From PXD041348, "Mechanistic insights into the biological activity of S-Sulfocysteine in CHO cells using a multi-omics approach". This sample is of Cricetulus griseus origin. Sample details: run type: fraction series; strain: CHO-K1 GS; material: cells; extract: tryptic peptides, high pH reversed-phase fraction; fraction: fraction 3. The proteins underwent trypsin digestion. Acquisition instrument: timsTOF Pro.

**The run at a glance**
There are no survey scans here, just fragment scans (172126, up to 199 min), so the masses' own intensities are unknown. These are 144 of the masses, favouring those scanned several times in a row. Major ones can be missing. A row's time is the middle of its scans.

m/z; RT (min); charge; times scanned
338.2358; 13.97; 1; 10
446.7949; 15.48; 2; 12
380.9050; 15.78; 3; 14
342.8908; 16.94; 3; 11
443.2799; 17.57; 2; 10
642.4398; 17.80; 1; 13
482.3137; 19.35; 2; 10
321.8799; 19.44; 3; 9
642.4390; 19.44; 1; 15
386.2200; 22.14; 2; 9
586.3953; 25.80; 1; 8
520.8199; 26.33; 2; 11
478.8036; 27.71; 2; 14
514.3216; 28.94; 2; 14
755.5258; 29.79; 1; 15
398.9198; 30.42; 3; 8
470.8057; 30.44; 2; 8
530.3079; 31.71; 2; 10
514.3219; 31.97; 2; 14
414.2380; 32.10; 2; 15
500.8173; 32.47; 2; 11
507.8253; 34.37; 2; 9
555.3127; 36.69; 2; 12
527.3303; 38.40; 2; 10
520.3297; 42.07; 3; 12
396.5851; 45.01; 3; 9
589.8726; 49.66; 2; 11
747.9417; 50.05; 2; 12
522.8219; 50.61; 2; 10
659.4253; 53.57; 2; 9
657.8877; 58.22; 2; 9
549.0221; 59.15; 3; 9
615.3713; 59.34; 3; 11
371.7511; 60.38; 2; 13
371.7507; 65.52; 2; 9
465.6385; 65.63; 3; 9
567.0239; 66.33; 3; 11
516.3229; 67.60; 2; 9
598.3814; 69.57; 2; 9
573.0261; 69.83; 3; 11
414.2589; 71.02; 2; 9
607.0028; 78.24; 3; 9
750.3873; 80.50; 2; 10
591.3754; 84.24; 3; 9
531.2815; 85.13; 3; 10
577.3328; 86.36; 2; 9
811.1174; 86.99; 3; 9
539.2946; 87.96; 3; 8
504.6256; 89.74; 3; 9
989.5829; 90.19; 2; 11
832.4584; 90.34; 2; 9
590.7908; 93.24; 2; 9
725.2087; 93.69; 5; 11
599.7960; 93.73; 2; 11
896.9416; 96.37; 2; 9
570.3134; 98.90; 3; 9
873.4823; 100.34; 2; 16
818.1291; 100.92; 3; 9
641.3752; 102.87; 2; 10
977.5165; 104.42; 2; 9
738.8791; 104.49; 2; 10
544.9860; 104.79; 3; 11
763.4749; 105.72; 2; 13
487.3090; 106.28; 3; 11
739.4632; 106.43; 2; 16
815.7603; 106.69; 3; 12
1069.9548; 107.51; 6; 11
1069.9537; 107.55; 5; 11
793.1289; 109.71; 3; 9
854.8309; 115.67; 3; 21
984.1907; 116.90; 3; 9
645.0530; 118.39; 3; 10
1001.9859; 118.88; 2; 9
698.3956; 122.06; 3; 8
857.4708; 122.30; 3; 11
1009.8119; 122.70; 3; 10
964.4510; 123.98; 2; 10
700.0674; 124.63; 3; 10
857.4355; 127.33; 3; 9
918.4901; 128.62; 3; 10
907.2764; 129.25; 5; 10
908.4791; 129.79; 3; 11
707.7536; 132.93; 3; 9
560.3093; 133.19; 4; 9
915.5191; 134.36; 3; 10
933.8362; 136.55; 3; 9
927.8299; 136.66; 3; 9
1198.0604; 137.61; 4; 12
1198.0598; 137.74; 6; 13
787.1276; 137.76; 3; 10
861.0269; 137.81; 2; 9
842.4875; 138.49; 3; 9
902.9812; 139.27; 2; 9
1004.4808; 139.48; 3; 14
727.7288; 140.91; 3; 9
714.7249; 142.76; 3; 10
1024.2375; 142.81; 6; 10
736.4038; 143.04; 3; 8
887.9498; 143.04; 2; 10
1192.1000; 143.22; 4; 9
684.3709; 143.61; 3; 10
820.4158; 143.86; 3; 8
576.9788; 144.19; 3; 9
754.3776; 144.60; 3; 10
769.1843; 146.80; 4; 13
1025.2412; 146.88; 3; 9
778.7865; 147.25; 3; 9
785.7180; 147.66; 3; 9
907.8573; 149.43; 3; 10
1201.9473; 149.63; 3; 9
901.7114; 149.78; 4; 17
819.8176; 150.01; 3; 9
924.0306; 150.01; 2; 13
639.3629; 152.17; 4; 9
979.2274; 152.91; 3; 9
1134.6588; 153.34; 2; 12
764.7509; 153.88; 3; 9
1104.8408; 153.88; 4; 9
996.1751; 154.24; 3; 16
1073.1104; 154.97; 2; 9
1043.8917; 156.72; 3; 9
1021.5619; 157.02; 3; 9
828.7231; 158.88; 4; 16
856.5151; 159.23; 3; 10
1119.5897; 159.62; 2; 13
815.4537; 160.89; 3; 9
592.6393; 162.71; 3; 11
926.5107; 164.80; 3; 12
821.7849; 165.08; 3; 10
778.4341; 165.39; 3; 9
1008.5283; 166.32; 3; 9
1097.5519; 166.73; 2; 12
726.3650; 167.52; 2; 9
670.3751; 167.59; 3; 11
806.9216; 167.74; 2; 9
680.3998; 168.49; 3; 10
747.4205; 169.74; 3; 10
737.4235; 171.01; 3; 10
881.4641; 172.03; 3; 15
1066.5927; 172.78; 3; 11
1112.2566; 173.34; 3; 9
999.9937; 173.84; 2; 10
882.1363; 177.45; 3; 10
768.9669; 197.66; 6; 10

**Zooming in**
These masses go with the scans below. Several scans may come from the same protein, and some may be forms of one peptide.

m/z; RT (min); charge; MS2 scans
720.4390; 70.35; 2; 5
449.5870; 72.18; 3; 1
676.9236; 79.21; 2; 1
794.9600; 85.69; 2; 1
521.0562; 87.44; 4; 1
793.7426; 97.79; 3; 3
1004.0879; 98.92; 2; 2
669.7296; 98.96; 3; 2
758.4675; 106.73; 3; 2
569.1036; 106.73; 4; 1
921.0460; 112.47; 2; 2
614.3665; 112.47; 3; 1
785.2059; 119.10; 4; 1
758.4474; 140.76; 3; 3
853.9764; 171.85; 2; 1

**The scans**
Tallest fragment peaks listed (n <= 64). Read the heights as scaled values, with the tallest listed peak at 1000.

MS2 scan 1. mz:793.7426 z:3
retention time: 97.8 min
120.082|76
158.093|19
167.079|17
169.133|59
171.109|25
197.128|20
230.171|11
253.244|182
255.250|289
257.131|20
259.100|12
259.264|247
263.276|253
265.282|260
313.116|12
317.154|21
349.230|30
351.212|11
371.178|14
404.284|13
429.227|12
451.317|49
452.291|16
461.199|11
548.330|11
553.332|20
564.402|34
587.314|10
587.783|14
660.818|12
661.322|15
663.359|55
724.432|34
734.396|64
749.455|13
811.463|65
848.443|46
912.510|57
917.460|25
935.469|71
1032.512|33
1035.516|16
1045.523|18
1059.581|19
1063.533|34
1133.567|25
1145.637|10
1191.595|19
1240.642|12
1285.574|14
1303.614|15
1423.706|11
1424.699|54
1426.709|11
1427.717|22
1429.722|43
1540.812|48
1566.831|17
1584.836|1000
Peptide call: (tmtpro)-VGSDANSQQEFTSC(cam)LK(tmtpro)
ID confidence: 99%
Source protein: Peroxisomal biogenesis factor 19 (PEX19, Q60415)
Identified fragments:
120.082|76 immonium F
158.093|19 ?
167.079|17 ?
169.133|59 ?
171.109|25 ?
197.128|20 ?
230.171|11 ?
253.244|182 ?
255.250|289 ?
257.131|20 ?
259.100|12 ?
259.264|247 ?
263.276|253 ?
265.282|260 ?
313.116|12 ?
317.154|21 ?
349.230|30 ?
351.212|11 ?
371.178|14 ?
404.284|13 b1
429.227|12 ?
451.317|49 y1
452.291|16 ?
461.199|11 ?
548.330|11 b3
553.332|20 ?
564.402|34 y2
587.314|10 ?
587.783|14 ?
660.818|12 ?
661.322|15 ?
663.359|55 b4
724.432|34 y3
734.396|64 b5
749.455|13 ?
811.463|65 y4
848.443|46 b6
912.510|57 y5
917.460|25 b7-H2O
935.469|71 b7
1032.512|33 ?
1035.516|16 ?
1045.523|18 b8-H2O
1059.581|19 y6
1063.533|34 b8
1133.567|25 ?
1145.637|10 ?
1191.595|19 b9
1240.642|12 ?
1285.574|14 ?
1303.614|15 b10-NH3
1423.706|11 ?
1424.699|54 ?
1426.709|11 y9-H2O
1427.717|22 y9-NH3
1429.722|43 ?
1540.812|48 ?
1566.831|17 ?
1584.836|1000 ?

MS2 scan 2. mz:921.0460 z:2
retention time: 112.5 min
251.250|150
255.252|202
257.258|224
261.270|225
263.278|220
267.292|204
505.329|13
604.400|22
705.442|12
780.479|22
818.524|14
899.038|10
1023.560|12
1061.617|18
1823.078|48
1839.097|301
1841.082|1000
Peptide call: (tmtpro)-TVVTLQDSLEK(tmtpro)
ID confidence: 90%
Source protein: Bone marrow stromal antigen 2 (Bst2, Q6WRU0)
Identified fragments:
251.250|150 ?
255.252|202 ?
257.258|224 ?
261.270|225 ?
263.278|220 ?
267.292|204 ?
505.329|13 b2
604.400|22 b3
705.442|12 b4
780.479|22 y4
818.524|14 b5
899.038|10 ?
1023.560|12 y6
1061.617|18 b7
1823.078|48 ?
1839.097|301 ?
1841.082|1000 parent

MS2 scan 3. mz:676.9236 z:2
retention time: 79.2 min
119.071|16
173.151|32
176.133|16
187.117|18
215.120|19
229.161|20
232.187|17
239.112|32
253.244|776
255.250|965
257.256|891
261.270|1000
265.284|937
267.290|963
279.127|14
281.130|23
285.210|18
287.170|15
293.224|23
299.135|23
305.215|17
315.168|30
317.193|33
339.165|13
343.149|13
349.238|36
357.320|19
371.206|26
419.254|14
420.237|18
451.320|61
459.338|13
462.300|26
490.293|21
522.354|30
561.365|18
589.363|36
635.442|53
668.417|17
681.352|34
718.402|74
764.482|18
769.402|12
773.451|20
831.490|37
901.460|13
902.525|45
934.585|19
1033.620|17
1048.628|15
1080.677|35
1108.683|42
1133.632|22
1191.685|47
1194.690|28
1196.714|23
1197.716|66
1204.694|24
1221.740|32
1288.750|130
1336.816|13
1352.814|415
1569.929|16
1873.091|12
Peptide call: (tmtpro)-NAVELAK(tmtpro)
ID confidence: 90%
Source protein: Importin-8 isoform X7 (Ipo8, A0A9J7GLU1)
Identified fragments:
119.071|16 ?
173.151|32 ?
176.133|16 ?
187.117|18 ?
215.120|19 ?
229.161|20 ?
232.187|17 ?
239.112|32 ?
253.244|776 ?
255.250|965 ?
257.256|891 ?
261.270|1000 ?
265.284|937 ?
267.290|963 ?
279.127|14 ?
281.130|23 ?
285.210|18 ?
287.170|15 ?
293.224|23 ?
299.135|23 ?
305.215|17 whole tag
315.168|30 ?
317.193|33 ?
339.165|13 ?
343.149|13 ?
349.238|36 ?
357.320|19 ?
371.206|26 ?
419.254|14 b1
420.237|18 ?
451.320|61 y1
459.338|13 ?
462.300|26 a2
490.293|21 b2
522.354|30 y2
561.365|18 a3
589.363|36 b3
635.442|53 y3
668.417|17 parent-NH3²⁺
681.352|34 ?
718.402|74 b4
764.482|18 y4
769.402|12 ?
773.451|20 ?
831.490|37 b5
901.460|13 ?
902.525|45 b6
934.585|19 y6
1033.620|17 ?
1048.628|15 ?
1080.677|35 ?
1108.683|42 ?
1133.632|22 ?
1191.685|47 ?
1194.690|28 ?
1196.714|23 ?
1197.716|66 ?
1204.694|24 ?
1221.740|32 ?
1288.750|130 ?
1336.816|13 ?
1352.814|415 ?
1569.929|16 ?
1873.091|12 ?

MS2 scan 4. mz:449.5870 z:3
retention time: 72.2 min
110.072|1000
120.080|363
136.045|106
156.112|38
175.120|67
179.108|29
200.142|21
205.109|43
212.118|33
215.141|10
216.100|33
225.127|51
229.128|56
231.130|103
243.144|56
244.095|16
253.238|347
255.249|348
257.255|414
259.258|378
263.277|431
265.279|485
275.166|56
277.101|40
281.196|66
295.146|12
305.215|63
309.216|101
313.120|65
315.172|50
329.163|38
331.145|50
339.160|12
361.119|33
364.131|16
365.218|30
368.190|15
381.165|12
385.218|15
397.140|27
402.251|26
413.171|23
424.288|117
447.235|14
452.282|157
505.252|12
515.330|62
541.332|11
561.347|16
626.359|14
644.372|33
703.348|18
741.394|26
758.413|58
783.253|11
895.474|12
Peptide call: (tmtpro)-FHNELNLR
ID confidence: 99%
Source protein: Importin-8 isoform X7 (Ipo8, A0A9J7GLU1)
Identified fragments:
110.072|1000 immonium H
120.080|363 immonium F
136.045|106 ?
156.112|38 ?
175.120|67 y1
179.108|29 ?
200.142|21 ?
205.109|43 ?
212.118|33 ?
215.141|10 ?
216.100|33 ?
225.127|51 ?
229.128|56 ?
231.130|103 ?
243.144|56 ?
244.095|16 ?
253.238|347 ?
255.249|348 ?
257.255|414 ?
259.258|378 ?
263.277|431 ?
265.279|485 ?
275.166|56 ?
277.101|40 ?
281.196|66 ?
295.146|12 ?
305.215|63 whole tag
309.216|101 ?
313.120|65 ?
315.172|50 ?
329.163|38 ?
331.145|50 ?
339.160|12 ?
361.119|33 ?
364.131|16 ?
365.218|30 ?
368.190|15 ?
381.165|12 ?
385.218|15 y3-NH3
397.140|27 ?
402.251|26 ?
413.171|23 ?
424.288|117 a1
447.235|14 ?
452.282|157 b1
505.252|12 ?
515.330|62 y4
541.332|11 ?
561.347|16 a2
626.359|14 y5-H2O
644.372|33 y5
703.348|18 ?
741.394|26 y6-NH3
758.413|58 y6
783.253|11 ?
895.474|12 y7

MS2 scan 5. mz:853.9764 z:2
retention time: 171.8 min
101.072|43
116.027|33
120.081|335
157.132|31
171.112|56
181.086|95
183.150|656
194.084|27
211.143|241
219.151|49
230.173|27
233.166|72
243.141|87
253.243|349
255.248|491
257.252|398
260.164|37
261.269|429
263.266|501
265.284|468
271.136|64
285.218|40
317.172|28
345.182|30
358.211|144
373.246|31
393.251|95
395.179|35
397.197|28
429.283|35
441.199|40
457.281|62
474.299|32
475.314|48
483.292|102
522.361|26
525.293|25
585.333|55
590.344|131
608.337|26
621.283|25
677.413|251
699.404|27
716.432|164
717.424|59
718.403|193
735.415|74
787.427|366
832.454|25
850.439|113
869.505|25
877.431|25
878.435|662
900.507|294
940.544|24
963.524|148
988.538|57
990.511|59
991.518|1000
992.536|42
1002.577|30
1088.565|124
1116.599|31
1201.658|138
Peptide call: (tmtpro)-GIDQC(cam)IPLFVQL
ID confidence: 99%
Source protein: Importin-8 isoform X7 (Ipo8, A0A9J7GLU1)
Identified fragments:
101.072|43 immonium Q
116.027|33 ?
120.081|335 immonium F
157.132|31 ?
171.112|56 ?
181.086|95 ?
183.150|656 ?
194.084|27 ?
211.143|241 ?
219.151|49 ?
230.173|27 ?
233.166|72 ?
243.141|87 ?
253.243|349 ?
255.248|491 ?
257.252|398 ?
260.164|37 y2
261.269|429 ?
263.266|501 ?
265.284|468 ?
271.136|64 ?
285.218|40 ?
317.172|28 ?
345.182|30 ?
358.211|144 int. PLF
373.246|31 ?
393.251|95 ?
395.179|35 ?
397.197|28 ?
429.283|35 ?
441.199|40 ?
457.281|62 int. PLFV
474.299|32 ?
475.314|48 b2
483.292|102 ?
522.361|26 ?
525.293|25 ?
585.333|55 ?
590.344|131 b3
608.337|26 ?
621.283|25 ?
677.413|251 ?
699.404|27 y6-NH3
716.432|164 y6
717.424|59 ?
718.403|193 b4
735.415|74 ?
787.427|366 ?
832.454|25 ?
850.439|113 a5
869.505|25 ?
877.431|25 ?
878.435|662 b5
900.507|294 ?
940.544|24 ?
963.524|148 a6
988.538|57 ?
990.511|59 ?
991.518|1000 b6
992.536|42 ?
1002.577|30 ?
1088.565|124 b7
1116.599|31 ?
1201.658|138 b8

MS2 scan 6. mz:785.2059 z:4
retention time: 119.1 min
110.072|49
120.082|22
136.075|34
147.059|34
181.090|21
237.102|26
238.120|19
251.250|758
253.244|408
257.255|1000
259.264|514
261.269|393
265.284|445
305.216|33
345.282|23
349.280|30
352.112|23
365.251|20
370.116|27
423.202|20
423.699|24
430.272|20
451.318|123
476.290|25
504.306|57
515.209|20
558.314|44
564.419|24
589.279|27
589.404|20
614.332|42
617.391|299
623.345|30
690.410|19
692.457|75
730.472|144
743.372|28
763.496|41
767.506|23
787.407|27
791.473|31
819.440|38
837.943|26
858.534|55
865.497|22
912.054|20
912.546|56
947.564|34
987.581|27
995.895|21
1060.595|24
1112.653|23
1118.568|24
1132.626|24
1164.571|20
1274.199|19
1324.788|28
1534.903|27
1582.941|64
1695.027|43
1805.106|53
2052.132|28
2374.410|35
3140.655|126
Peptide call: (tmtpro)-QALIQEQEAQIK(tmtpro)EQEAQIK(tmtpro)
ID confidence: 99%
Source protein: Bone marrow stromal antigen 2 (Bst2, Q6WRU0)
Identified fragments:
110.072|49 ?
120.082|22 ?
136.075|34 ?
147.059|34 ?
181.090|21 ?
237.102|26 ?
238.120|19 ?
251.250|758 ?
253.244|408 ?
257.255|1000 ?
259.264|514 ?
261.269|393 ?
265.284|445 ?
305.216|33 ?
345.282|23 ?
349.280|30 ?
352.112|23 ?
365.251|20 ?
370.116|27 ?
423.202|20 ?
423.699|24 ?
430.272|20 ?
451.318|123 y1
476.290|25 ?
504.306|57 b2
515.209|20 ?
558.314|44 ?
564.419|24 ?
589.279|27 ?
589.404|20 a3
614.332|42 ?
617.391|299 b3
623.345|30 ?
690.410|19 ?
692.457|75 y3
730.472|144 b4
743.372|28 ?
763.496|41 y4
767.506|23 ?
787.407|27 ?
791.473|31 y8²⁺
819.440|38 ?
837.943|26 ?
858.534|55 b5
865.497|22 ?
912.054|20 y10²⁺
912.546|56 ?
947.564|34 y11²⁺
987.581|27 b6
995.895|21 ?
1060.595|24 ?
1112.653|23 ?
1118.568|24 ?
1132.626|24 y7-NH3
1164.571|20 ?
1274.199|19 ?
1324.788|28 ?
1534.903|27 ?
1582.941|64 ?
1695.027|43 y9
1805.106|53 ?
2052.132|28 ?
2374.410|35 ?
3140.655|126 ?

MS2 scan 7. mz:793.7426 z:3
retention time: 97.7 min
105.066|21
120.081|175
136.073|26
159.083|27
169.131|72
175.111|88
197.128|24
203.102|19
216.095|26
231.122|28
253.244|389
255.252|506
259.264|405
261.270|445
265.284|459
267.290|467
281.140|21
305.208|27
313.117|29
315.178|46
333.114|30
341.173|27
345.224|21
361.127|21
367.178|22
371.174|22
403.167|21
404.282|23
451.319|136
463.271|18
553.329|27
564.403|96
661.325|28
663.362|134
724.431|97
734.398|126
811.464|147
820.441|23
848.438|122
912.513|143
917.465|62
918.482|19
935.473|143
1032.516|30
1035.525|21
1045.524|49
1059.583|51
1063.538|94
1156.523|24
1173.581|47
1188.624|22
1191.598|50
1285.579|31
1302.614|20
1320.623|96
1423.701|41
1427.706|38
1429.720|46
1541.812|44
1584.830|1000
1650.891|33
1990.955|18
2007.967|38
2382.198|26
Same precursor as scan 1 and at about the same time. Recurring here: scan 1's b8, b9, y1, y2, y3, y4, y5 and y6.
Peptide call: (tmtpro)-VGSDANSQQEFTSC(cam)LK(tmtpro)
ID confidence: 99%
Source protein: Peroxisomal biogenesis factor 19 (PEX19, Q60415)
Identified fragments:
105.066|21 ?
120.081|175 immonium F
136.073|26 ?
159.083|27 ?
169.131|72 ?
175.111|88 ?
197.128|24 ?
203.102|19 ?
216.095|26 ?
231.122|28 ?
253.244|389 ?
255.252|506 ?
259.264|405 ?
261.270|445 ?
265.284|459 ?
267.290|467 ?
281.140|21 ?
305.208|27 ?
313.117|29 ?
315.178|46 ?
333.114|30 ?
341.173|27 ?
345.224|21 ?
361.127|21 ?
367.178|22 ?
371.174|22 ?
403.167|21 ?
404.282|23 b1
451.319|136 y1
463.271|18 ?
553.329|27 ?
564.403|96 y2
661.325|28 ?
663.362|134 b4
724.431|97 y3
734.398|126 b5
811.464|147 y4
820.441|23 a6
848.438|122 b6
912.513|143 y5
917.465|62 b7-H2O
918.482|19 ?
935.473|143 b7
1032.516|30 ?
1035.525|21 ?
1045.524|49 b8-H2O
1059.583|51 y6
1063.538|94 b8
1156.523|24 ?
1173.581|47 b9-H2O
1188.624|22 y7
1191.598|50 b9
1285.579|31 ?
1302.614|20 b10-H2O
1320.623|96 b10
1423.701|41 ?
1427.706|38 y9-NH3
1429.720|46 ?
1541.812|44 ?
1584.830|1000 ?
1650.891|33 ?
1990.955|18 ?
2007.967|38 ?
2382.198|26 ?

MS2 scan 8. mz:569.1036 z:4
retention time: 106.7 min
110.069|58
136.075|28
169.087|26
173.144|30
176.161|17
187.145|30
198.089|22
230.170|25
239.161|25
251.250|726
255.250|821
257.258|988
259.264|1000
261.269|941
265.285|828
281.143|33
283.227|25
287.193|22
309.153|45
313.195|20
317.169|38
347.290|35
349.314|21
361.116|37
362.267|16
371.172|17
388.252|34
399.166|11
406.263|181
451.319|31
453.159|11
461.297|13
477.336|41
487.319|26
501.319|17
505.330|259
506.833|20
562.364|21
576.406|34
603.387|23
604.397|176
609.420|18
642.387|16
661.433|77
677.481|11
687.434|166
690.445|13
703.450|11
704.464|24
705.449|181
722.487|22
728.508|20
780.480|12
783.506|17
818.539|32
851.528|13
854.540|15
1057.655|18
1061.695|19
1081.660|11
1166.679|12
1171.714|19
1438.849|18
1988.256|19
Compared with scan 2, the neutral mass is about 432.31 Da heavier. Shared peaks include scan 2's b2, b3, b4 and b5.
Peptide call: (tmtpro)-TVVTLQDSLEK(tmtpro)K(tmtpro)
ID confidence: 99%
Source protein: Bone marrow stromal antigen 2 (Bst2, Q6WRU0)
Identified fragments:
110.069|58 ?
136.075|28 ?
169.087|26 ?
173.144|30 ?
176.161|17 ?
187.145|30 ?
198.089|22 ?
230.170|25 ?
239.161|25 ?
251.250|726 ?
255.250|821 ?
257.258|988 ?
259.264|1000 ?
261.269|941 ?
265.285|828 ?
281.143|33 ?
283.227|25 ?
287.193|22 ?
309.153|45 ?
313.195|20 ?
317.169|38 ?
347.290|35 ?
349.314|21 ?
361.116|37 ?
362.267|16 ?
371.172|17 ?
388.252|34 ?
399.166|11 ?
406.263|181 b1
451.319|31 y1
453.159|11 ?
461.297|13 ?
477.336|41 a2
487.319|26 b2-H2O
501.319|17 ?
505.330|259 b2
506.833|20 y3²⁺
562.364|21 ?
576.406|34 a3
603.387|23 ?
604.397|176 b3
609.420|18 ?
642.387|16 ?
661.433|77 ?
677.481|11 ?
687.434|166 b4-H2O
690.445|13 ?
703.450|11 ?
704.464|24 ?
705.449|181 b4
722.487|22 ?
728.508|20 ?
780.480|12 ?
783.506|17 ?
818.539|32 b5
851.528|13 ?
854.540|15 ?
1057.655|18 ?
1061.695|19 ?
1081.660|11 ?
1166.679|12 ?
1171.714|19 ?
1438.849|18 y7-NH3
1988.256|19 ?

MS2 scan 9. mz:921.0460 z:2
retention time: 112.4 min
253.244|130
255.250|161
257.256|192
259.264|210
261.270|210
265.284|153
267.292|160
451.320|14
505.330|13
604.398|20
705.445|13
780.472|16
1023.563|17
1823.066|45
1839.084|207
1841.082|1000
Same precursor as scan 2 and at about the same time. Shared peaks include scan 2's b2, b3, b4, y4 and y6.
Peptide call: (tmtpro)-TVVTLQDSLEK(tmtpro)
ID confidence: 90%
Source protein: Bone marrow stromal antigen 2 (Bst2, Q6WRU0)
Identified fragments:
253.244|130 ?
255.250|161 ?
257.256|192 ?
259.264|210 ?
261.270|210 ?
265.284|153 ?
267.292|160 ?
451.320|14 y1
505.330|13 b2
604.398|20 b3
705.445|13 b4
780.472|16 y4
1023.563|17 y6
1823.066|45 ?
1839.084|207 ?
1841.082|1000 parent

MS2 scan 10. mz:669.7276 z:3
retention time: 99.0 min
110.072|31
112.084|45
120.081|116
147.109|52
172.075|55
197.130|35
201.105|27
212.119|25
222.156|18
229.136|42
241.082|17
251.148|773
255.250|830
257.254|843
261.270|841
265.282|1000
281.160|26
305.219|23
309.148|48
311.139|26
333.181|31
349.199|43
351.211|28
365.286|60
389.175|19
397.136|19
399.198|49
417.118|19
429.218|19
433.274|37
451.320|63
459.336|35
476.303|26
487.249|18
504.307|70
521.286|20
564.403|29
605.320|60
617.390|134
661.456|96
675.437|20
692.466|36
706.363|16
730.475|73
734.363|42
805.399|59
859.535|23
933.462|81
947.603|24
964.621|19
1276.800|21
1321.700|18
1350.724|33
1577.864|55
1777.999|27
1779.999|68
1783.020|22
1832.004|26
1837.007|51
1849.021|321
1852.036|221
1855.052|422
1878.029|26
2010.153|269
Relative to scan 6, the neutral mass is about 1130.63 Da lighter. The peaks in common include that scan's b2, b3, b4, y1 and y3. Shifted by that mass: scan 6's y9 to 564.403 (y2 here).
Peptide call: (tmtpro)-QALIQEQEAQIK(tmtpro)
ID confidence: 90%
Source protein: Bone marrow stromal antigen 2 (Bst2, Q6WRU0)
Identified fragments:
110.072|31 ?
112.084|45 ?
120.081|116 ?
147.109|52 ?
172.075|55 ?
197.130|35 ?
201.105|27 ?
212.119|25 ?
222.156|18 ?
229.136|42 ?
241.082|17 ?
251.148|773 ?
255.250|830 ?
257.254|843 ?
261.270|841 ?
265.282|1000 ?
281.160|26 ?
305.219|23 ?
309.148|48 ?
311.139|26 ?
333.181|31 ?
349.199|43 ?
351.211|28 ?
365.286|60 ?
389.175|19 ?
397.136|19 ?
399.198|49 ?
417.118|19 ?
429.218|19 ?
433.274|37 b1
451.320|63 y1
459.336|35 ?
476.303|26 ?
487.249|18 ?
504.307|70 b2
521.286|20 ?
564.403|29 y2
605.320|60 ?
617.390|134 b3
661.456|96 ?
675.437|20 y3-NH3
692.466|36 y3
706.363|16 ?
730.475|73 b4
734.363|42 ?
805.399|59 ?
859.535|23 ?
933.462|81 ?
947.603|24 ?
964.621|19 ?
1276.800|21 ?
1321.700|18 ?
1350.724|33 ?
1577.864|55 ?
1777.999|27 ?
1779.999|68 ?
1783.020|22 ?
1832.004|26 ?
1837.007|51 ?
1849.021|321 ?
1852.036|221 ?
1855.052|422 ?
1878.029|26 ?
2010.153|269 ?

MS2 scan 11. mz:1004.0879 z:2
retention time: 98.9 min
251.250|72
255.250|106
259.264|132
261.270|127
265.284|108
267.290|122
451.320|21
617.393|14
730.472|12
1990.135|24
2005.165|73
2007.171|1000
The same neutral mass as scan 10, at another charge and at about the same time. Shared peaks include scan 10's b3, b4 and y1.
Peptide call: (tmtpro)-QALIQEQEAQIK(tmtpro)
ID confidence: 90%
Source protein: Bone marrow stromal antigen 2 (Bst2, Q6WRU0)
Identified fragments:
251.250|72 ?
255.250|106 ?
259.264|132 ?
261.270|127 ?
265.284|108 ?
267.290|122 ?
451.320|21 y1
617.393|14 b3
730.472|12 b4
1990.135|24 ?
2005.165|73 ?
2007.171|1000 parent

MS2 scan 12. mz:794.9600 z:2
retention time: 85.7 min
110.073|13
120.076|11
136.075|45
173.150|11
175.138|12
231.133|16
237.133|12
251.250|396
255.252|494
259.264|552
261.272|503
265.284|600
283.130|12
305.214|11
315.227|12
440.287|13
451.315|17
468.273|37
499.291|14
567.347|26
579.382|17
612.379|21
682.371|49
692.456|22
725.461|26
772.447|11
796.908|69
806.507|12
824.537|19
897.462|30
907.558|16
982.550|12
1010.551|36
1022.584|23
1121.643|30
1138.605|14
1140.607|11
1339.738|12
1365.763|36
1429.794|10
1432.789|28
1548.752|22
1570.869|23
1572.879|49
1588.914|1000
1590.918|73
Peptide call: (tmtpro)-YVDTNLQK(tmtpro)
ID confidence: 90%
Source protein: Mortality factor 4 like 1 (LOC118239857, A0A8C2NAS2)
Identified fragments:
110.073|13 ?
120.076|11 ?
136.075|45 immonium Y
173.150|11 ?
175.138|12 ?
231.133|16 ?
237.133|12 ?
251.250|396 ?
255.252|494 ?
259.264|552 ?
261.272|503 ?
265.284|600 ?
283.130|12 ?
305.214|11 whole tag
315.227|12 ?
440.287|13 a1
451.315|17 y1
468.273|37 b1
499.291|14 ?
567.347|26 b2
579.382|17 y2
612.379|21 ?
682.371|49 b3
692.456|22 y3
725.461|26 ?
772.447|11 ?
796.908|69 ?
806.507|12 y4
824.537|19 ?
897.462|30 b5
907.558|16 y5
982.550|12 a6
1010.551|36 b6
1022.584|23 y6
1121.643|30 y7
1138.605|14 b7
1140.607|11 ?
1339.738|12 ?
1365.763|36 ?
1429.794|10 ?
1432.789|28 ?
1548.752|22 ?
1570.869|23 ?
1572.879|49 ?
1588.914|1000 parent
1590.918|73 ?

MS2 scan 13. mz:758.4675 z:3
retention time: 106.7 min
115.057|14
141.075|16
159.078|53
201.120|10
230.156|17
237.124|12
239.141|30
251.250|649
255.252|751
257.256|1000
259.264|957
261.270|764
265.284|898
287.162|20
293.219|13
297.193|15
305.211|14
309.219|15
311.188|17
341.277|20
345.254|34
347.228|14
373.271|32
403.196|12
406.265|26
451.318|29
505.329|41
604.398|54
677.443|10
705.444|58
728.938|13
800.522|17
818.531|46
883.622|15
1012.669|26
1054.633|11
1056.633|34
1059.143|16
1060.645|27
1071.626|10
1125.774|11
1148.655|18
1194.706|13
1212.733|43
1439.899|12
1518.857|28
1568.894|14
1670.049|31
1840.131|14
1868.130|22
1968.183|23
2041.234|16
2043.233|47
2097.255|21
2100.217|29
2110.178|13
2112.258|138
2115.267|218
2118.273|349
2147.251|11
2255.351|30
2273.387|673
The same neutral mass as scan 8, at another charge and at about the same time. Recurring here: that scan's b1, b2, b3, b4, b5 and y1.
Peptide call: (tmtpro)-TVVTLQDSLEK(tmtpro)K(tmtpro)
ID confidence: 90%
Source protein: Bone marrow stromal antigen 2 (Bst2, Q6WRU0)
Identified fragments:
115.057|14 ?
141.075|16 ?
159.078|53 ?
201.120|10 ?
230.156|17 ?
237.124|12 ?
239.141|30 ?
251.250|649 ?
255.252|751 ?
257.256|1000 ?
259.264|957 ?
261.270|764 ?
265.284|898 ?
287.162|20 ?
293.219|13 ?
297.193|15 ?
305.211|14 ?
309.219|15 ?
311.188|17 ?
341.277|20 ?
345.254|34 ?
347.228|14 ?
373.271|32 ?
403.196|12 ?
406.265|26 b1
451.318|29 y1
505.329|41 b2
604.398|54 b3
677.443|10 ?
705.444|58 b4
728.938|13 ?
800.522|17 b5-H2O
818.531|46 b5
883.622|15 y2
1012.669|26 y3
1054.633|11 ?
1056.633|34 ?
1059.143|16 ?
1060.645|27 ?
1071.626|10 ?
1125.774|11 ?
1148.655|18 b8
1194.706|13 ?
1212.733|43 ?
1439.899|12 ?
1518.857|28 ?
1568.894|14 ?
1670.049|31 ?
1840.131|14 ?
1868.130|22 y11
1968.183|23 ?
2041.234|16 ?
2043.233|47 ?
2097.255|21 ?
2100.217|29 ?
2110.178|13 ?
2112.258|138 ?
2115.267|218 ?
2118.273|349 ?
2147.251|11 ?
2255.351|30 ?
2273.387|673 parent

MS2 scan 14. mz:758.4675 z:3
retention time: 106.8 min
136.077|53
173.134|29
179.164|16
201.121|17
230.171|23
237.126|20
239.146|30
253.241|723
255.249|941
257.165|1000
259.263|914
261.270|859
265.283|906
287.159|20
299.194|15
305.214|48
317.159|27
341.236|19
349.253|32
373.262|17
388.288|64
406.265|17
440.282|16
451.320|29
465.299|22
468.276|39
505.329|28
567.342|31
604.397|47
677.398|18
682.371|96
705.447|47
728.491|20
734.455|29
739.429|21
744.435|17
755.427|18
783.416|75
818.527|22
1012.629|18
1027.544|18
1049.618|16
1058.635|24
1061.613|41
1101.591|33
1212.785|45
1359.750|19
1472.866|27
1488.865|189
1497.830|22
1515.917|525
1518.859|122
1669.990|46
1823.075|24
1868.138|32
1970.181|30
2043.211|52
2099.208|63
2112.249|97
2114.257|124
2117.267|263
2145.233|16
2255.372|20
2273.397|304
Same precursor as scan 13 and at about the same time. Recurring here: that scan's b1, b2, b3, b4, b5, y1 and y11.
Peptide call: (tmtpro)-TVVTLQDSLEK(tmtpro)K(tmtpro)
ID confidence: 90%
Source protein: Bone marrow stromal antigen 2 (Bst2, Q6WRU0)
Identified fragments:
136.077|53 ?
173.134|29 ?
179.164|16 ?
201.121|17 ?
230.171|23 ?
237.126|20 ?
239.146|30 ?
253.241|723 ?
255.249|941 ?
257.165|1000 ?
259.263|914 ?
261.270|859 ?
265.283|906 ?
287.159|20 ?
299.194|15 ?
305.214|48 whole tag
317.159|27 ?
341.236|19 ?
349.253|32 ?
373.262|17 ?
388.288|64 ?
406.265|17 b1
440.282|16 ?
451.320|29 y1
465.299|22 ?
468.276|39 ?
505.329|28 b2
567.342|31 ?
604.397|47 b3
677.398|18 ?
682.371|96 ?
705.447|47 b4
728.491|20 ?
734.455|29 ?
739.429|21 ?
744.435|17 ?
755.427|18 ?
783.416|75 ?
818.527|22 b5
1012.629|18 ?
1027.544|18 ?
1049.618|16 ?
1058.635|24 ?
1061.613|41 b7
1101.591|33 ?
1212.785|45 y5
1359.750|19 ?
1472.866|27 ?
1488.865|189 ?
1497.830|22 ?
1515.917|525 ?
1518.859|122 ?
1669.990|46 y9
1823.075|24 b11
1868.138|32 y11
1970.181|30 ?
2043.211|52 ?
2099.208|63 ?
2112.249|97 ?
2114.257|124 ?
2117.267|263 ?
2145.233|16 ?
2255.372|20 ?
2273.397|304 parent

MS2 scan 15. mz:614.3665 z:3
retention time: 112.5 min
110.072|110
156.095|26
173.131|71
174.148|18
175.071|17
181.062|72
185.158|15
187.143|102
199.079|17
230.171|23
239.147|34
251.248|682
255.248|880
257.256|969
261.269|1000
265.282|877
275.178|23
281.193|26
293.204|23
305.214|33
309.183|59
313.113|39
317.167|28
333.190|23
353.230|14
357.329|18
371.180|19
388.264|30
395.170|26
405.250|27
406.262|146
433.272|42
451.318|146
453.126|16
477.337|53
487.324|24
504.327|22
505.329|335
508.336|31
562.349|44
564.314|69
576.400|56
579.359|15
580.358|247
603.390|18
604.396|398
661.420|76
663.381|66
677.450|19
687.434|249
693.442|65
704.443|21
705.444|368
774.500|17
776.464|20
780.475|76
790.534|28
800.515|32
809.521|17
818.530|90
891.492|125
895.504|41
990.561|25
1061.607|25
The same neutral mass as scan 2, in a different charge state and at about the same time. The peaks in common include that scan's b2, b3, b4, b5, b7 and y4.
Peptide call: (tmtpro)-TVVTLQDSLEK(tmtpro)
ID confidence: 99%
Source protein: Bone marrow stromal antigen 2 (Bst2, Q6WRU0)
Identified fragments:
110.072|110 ?
156.095|26 ?
173.131|71 ?
174.148|18 ?
175.071|17 ?
181.062|72 ?
185.158|15 ?
187.143|102 ?
199.079|17 ?
230.171|23 ?
239.147|34 ?
251.248|682 ?
255.248|880 ?
257.256|969 ?
261.269|1000 ?
265.282|877 ?
275.178|23 ?
281.193|26 ?
293.204|23 ?
305.214|33 whole tag
309.183|59 ?
313.113|39 ?
317.167|28 ?
333.190|23 ?
353.230|14 ?
357.329|18 ?
371.180|19 ?
388.264|30 ?
395.170|26 ?
405.250|27 ?
406.262|146 b1
433.272|42 ?
451.318|146 y1
453.126|16 ?
477.337|53 a2
487.324|24 b2-H2O
504.327|22 ?
505.329|335 b2
508.336|31 ?
562.349|44 y2-H2O
564.314|69 ?
576.400|56 a3
579.359|15 ?
580.358|247 y2
603.390|18 ?
604.396|398 b3
661.420|76 ?
663.381|66 ?
677.450|19 a4
687.434|249 b4-H2O
693.442|65 y3
704.443|21 ?
705.444|368 b4
774.500|17 ?
776.464|20 ?
780.475|76 y4
790.534|28 a5
800.515|32 b5-H2O
809.521|17 ?
818.530|90 b5
891.492|125 ?
895.504|41 y5
990.561|25 ?
1061.607|25 b7

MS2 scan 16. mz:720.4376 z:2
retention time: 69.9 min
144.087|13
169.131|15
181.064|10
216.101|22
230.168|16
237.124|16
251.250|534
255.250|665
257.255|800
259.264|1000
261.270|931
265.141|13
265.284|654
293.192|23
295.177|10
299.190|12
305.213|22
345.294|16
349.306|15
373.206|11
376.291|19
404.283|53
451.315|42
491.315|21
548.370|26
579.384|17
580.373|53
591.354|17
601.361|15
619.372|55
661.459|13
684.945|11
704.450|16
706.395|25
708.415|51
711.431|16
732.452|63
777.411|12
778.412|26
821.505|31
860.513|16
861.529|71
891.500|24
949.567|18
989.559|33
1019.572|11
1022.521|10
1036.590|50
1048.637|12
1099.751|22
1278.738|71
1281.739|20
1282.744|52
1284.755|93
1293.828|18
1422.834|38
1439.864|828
Peptide call: (tmtpro)-VSQIQEK(tmtpro)
ID confidence: 90%
Source protein: Bone marrow stromal antigen 2 (Bst2, Q6WRU0)
Identified fragments:
144.087|13 ?
169.131|15 ?
181.064|10 ?
216.101|22 ?
230.168|16 ?
237.124|16 ?
251.250|534 ?
255.250|665 ?
257.255|800 ?
259.264|1000 ?
261.270|931 ?
265.141|13 ?
265.284|654 ?
293.192|23 ?
295.177|10 ?
299.190|12 ?
305.213|22 whole tag
345.294|16 ?
349.306|15 ?
373.206|11 ?
376.291|19 a1
404.283|53 b1
451.315|42 y1
491.315|21 b2
548.370|26 ?
579.384|17 ?
580.373|53 y2
591.354|17 ?
601.361|15 b3-H2O
619.372|55 b3
661.459|13 ?
684.945|11 ?
704.450|16 ?
706.395|25 ?
708.415|51 y3
711.431|16 parent-H2O²⁺
732.452|63 b4
777.411|12 ?
778.412|26 ?
821.505|31 y4
860.513|16 b5
861.529|71 ?
891.500|24 ?
949.567|18 y5
989.559|33 b6
1019.572|11 y6-NH3
1022.521|10 ?
1036.590|50 y6
1048.637|12 ?
1099.751|22 ?
1278.738|71 ?
1281.739|20 ?
1282.744|52 ?
1284.755|93 ?
1293.828|18 ?
1422.834|38 ?
1439.864|828 parent

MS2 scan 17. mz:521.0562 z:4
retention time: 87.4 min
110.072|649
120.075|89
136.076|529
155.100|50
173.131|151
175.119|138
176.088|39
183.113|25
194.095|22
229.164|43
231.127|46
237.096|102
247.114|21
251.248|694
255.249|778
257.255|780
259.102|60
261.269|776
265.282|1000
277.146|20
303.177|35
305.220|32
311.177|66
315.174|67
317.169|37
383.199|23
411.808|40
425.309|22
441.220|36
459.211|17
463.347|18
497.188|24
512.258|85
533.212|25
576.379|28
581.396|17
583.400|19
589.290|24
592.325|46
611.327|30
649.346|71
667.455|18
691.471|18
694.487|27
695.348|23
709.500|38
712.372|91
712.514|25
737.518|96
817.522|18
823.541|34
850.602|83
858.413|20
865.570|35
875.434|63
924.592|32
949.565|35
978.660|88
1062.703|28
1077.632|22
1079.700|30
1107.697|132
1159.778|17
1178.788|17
Peptide call: (tmtpro)-K(tmtpro)LQEVYTVAEHR
ID confidence: 99%
Source protein: Importin-8 isoform X7 (Ipo8, A0A9J7GLU1)
Identified fragments:
110.072|649 immonium H
120.075|89 ?
136.076|529 immonium Y
155.100|50 ?
173.131|151 ?
175.119|138 y1
176.088|39 ?
183.113|25 ?
194.095|22 ?
229.164|43 ?
231.127|46 ?
237.096|102 ?
247.114|21 ?
251.248|694 ?
255.249|778 ?
257.255|780 ?
259.102|60 ?
261.269|776 ?
265.282|1000 ?
277.146|20 ?
303.177|35 ?
305.220|32 ?
311.177|66 ?
315.174|67 ?
317.169|37 ?
383.199|23 ?
411.808|40 ?
425.309|22 ?
441.220|36 y3
459.211|17 ?
463.347|18 ?
497.188|24 ?
512.258|85 y4
533.212|25 ?
576.379|28 ?
581.396|17 ?
583.400|19 ?
589.290|24 ?
592.325|46 ?
611.327|30 y5
649.346|71 ?
667.455|18 ?
691.471|18 ?
694.487|27 ?
695.348|23 y6-NH3
709.500|38 ?
712.372|91 y6
712.514|25 ?
737.518|96 b1
817.522|18 ?
823.541|34 ?
850.602|83 b2
858.413|20 y7-NH3
865.570|35 ?
875.434|63 y7
924.592|32 ?
949.565|35 ?
978.660|88 b3
1062.703|28 ?
1077.632|22 ?
1079.700|30 ?
1107.697|132 b4
1159.778|17 ?
1178.788|17 ?

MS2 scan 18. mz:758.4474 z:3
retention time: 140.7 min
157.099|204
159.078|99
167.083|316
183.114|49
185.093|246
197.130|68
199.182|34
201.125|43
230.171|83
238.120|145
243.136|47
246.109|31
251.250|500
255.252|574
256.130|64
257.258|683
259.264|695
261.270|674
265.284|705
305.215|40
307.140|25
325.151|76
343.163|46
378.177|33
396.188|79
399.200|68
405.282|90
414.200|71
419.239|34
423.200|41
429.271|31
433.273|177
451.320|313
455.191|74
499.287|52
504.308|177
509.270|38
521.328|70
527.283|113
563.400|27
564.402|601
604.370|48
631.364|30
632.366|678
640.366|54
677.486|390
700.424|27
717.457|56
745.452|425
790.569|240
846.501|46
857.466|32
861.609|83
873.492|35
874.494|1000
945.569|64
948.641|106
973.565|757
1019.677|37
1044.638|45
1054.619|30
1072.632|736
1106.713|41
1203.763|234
Peptide call: unknown
A peptide near this m/z would explain some peaks: (tmtpro)-QAQIEVVPSASALIIK(tmtpro)/3 at m/z 759.13, with y1 451.320, b2 504.308, y2 564.402, b3 632.366, y3 677.486, b4 745.452, y4 790.569, y5 861.609, b5 874.494, y6 948.641, b6 973.565, y7 1019.677, b7 1072.632, y8 1106.713, y9 1203.763

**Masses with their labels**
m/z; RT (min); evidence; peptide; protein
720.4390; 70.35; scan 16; (tmtpro)-VSQIQEK(tmtpro); Bst2
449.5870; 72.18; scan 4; (tmtpro)-FHNELNLR; Ipo8
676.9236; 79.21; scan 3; (tmtpro)-NAVELAK(tmtpro); Ipo8
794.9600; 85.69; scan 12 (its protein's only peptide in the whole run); (tmtpro)-YVDTNLQK(tmtpro); Mortality factor 4 like 1 (A0A8C2NAS2) (rests on one peptide)
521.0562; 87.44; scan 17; (tmtpro)-K(tmtpro)LQEVYTVAEHR; Ipo8
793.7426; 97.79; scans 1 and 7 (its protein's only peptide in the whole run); (tmtpro)-VGSDANSQQEFTSC(cam)LK(tmtpro); PEX19 (rests on one peptide)
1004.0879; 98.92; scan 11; (tmtpro)-QALIQEQEAQIK(tmtpro); Bst2
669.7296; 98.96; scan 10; (tmtpro)-QALIQEQEAQIK(tmtpro); Bst2
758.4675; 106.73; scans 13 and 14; (tmtpro)-TVVTLQDSLEK(tmtpro)K(tmtpro); Bst2
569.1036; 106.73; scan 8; (tmtpro)-TVVTLQDSLEK(tmtpro)K(tmtpro); Bst2
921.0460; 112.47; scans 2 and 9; (tmtpro)-TVVTLQDSLEK(tmtpro); Bst2
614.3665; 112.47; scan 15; (tmtpro)-TVVTLQDSLEK(tmtpro); Bst2
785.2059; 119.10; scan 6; (tmtpro)-QALIQEQEAQIK(tmtpro)EQEAQIK(tmtpro); Bst2
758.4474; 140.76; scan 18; unassigned; -
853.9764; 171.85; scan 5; (tmtpro)-GIDQC(cam)IPLFVQL; Ipo8

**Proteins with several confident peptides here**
- Scans 2, 6, 8, 9, 10, 11, 13, 14, 15 and 16: 5 peptides of Bone marrow stromal antigen 2 (Bst2, Q6WRU0). These scans cover residues 95-132 of its 203 residues.
- Scans 3, 4, 5 and 17: 4 peptides of Importin-8 isoform X7 (Ipo8, A0A9J7GLU1). These scans cover residues 489-503, 753-764 and 989-1000 of its 1085 residues.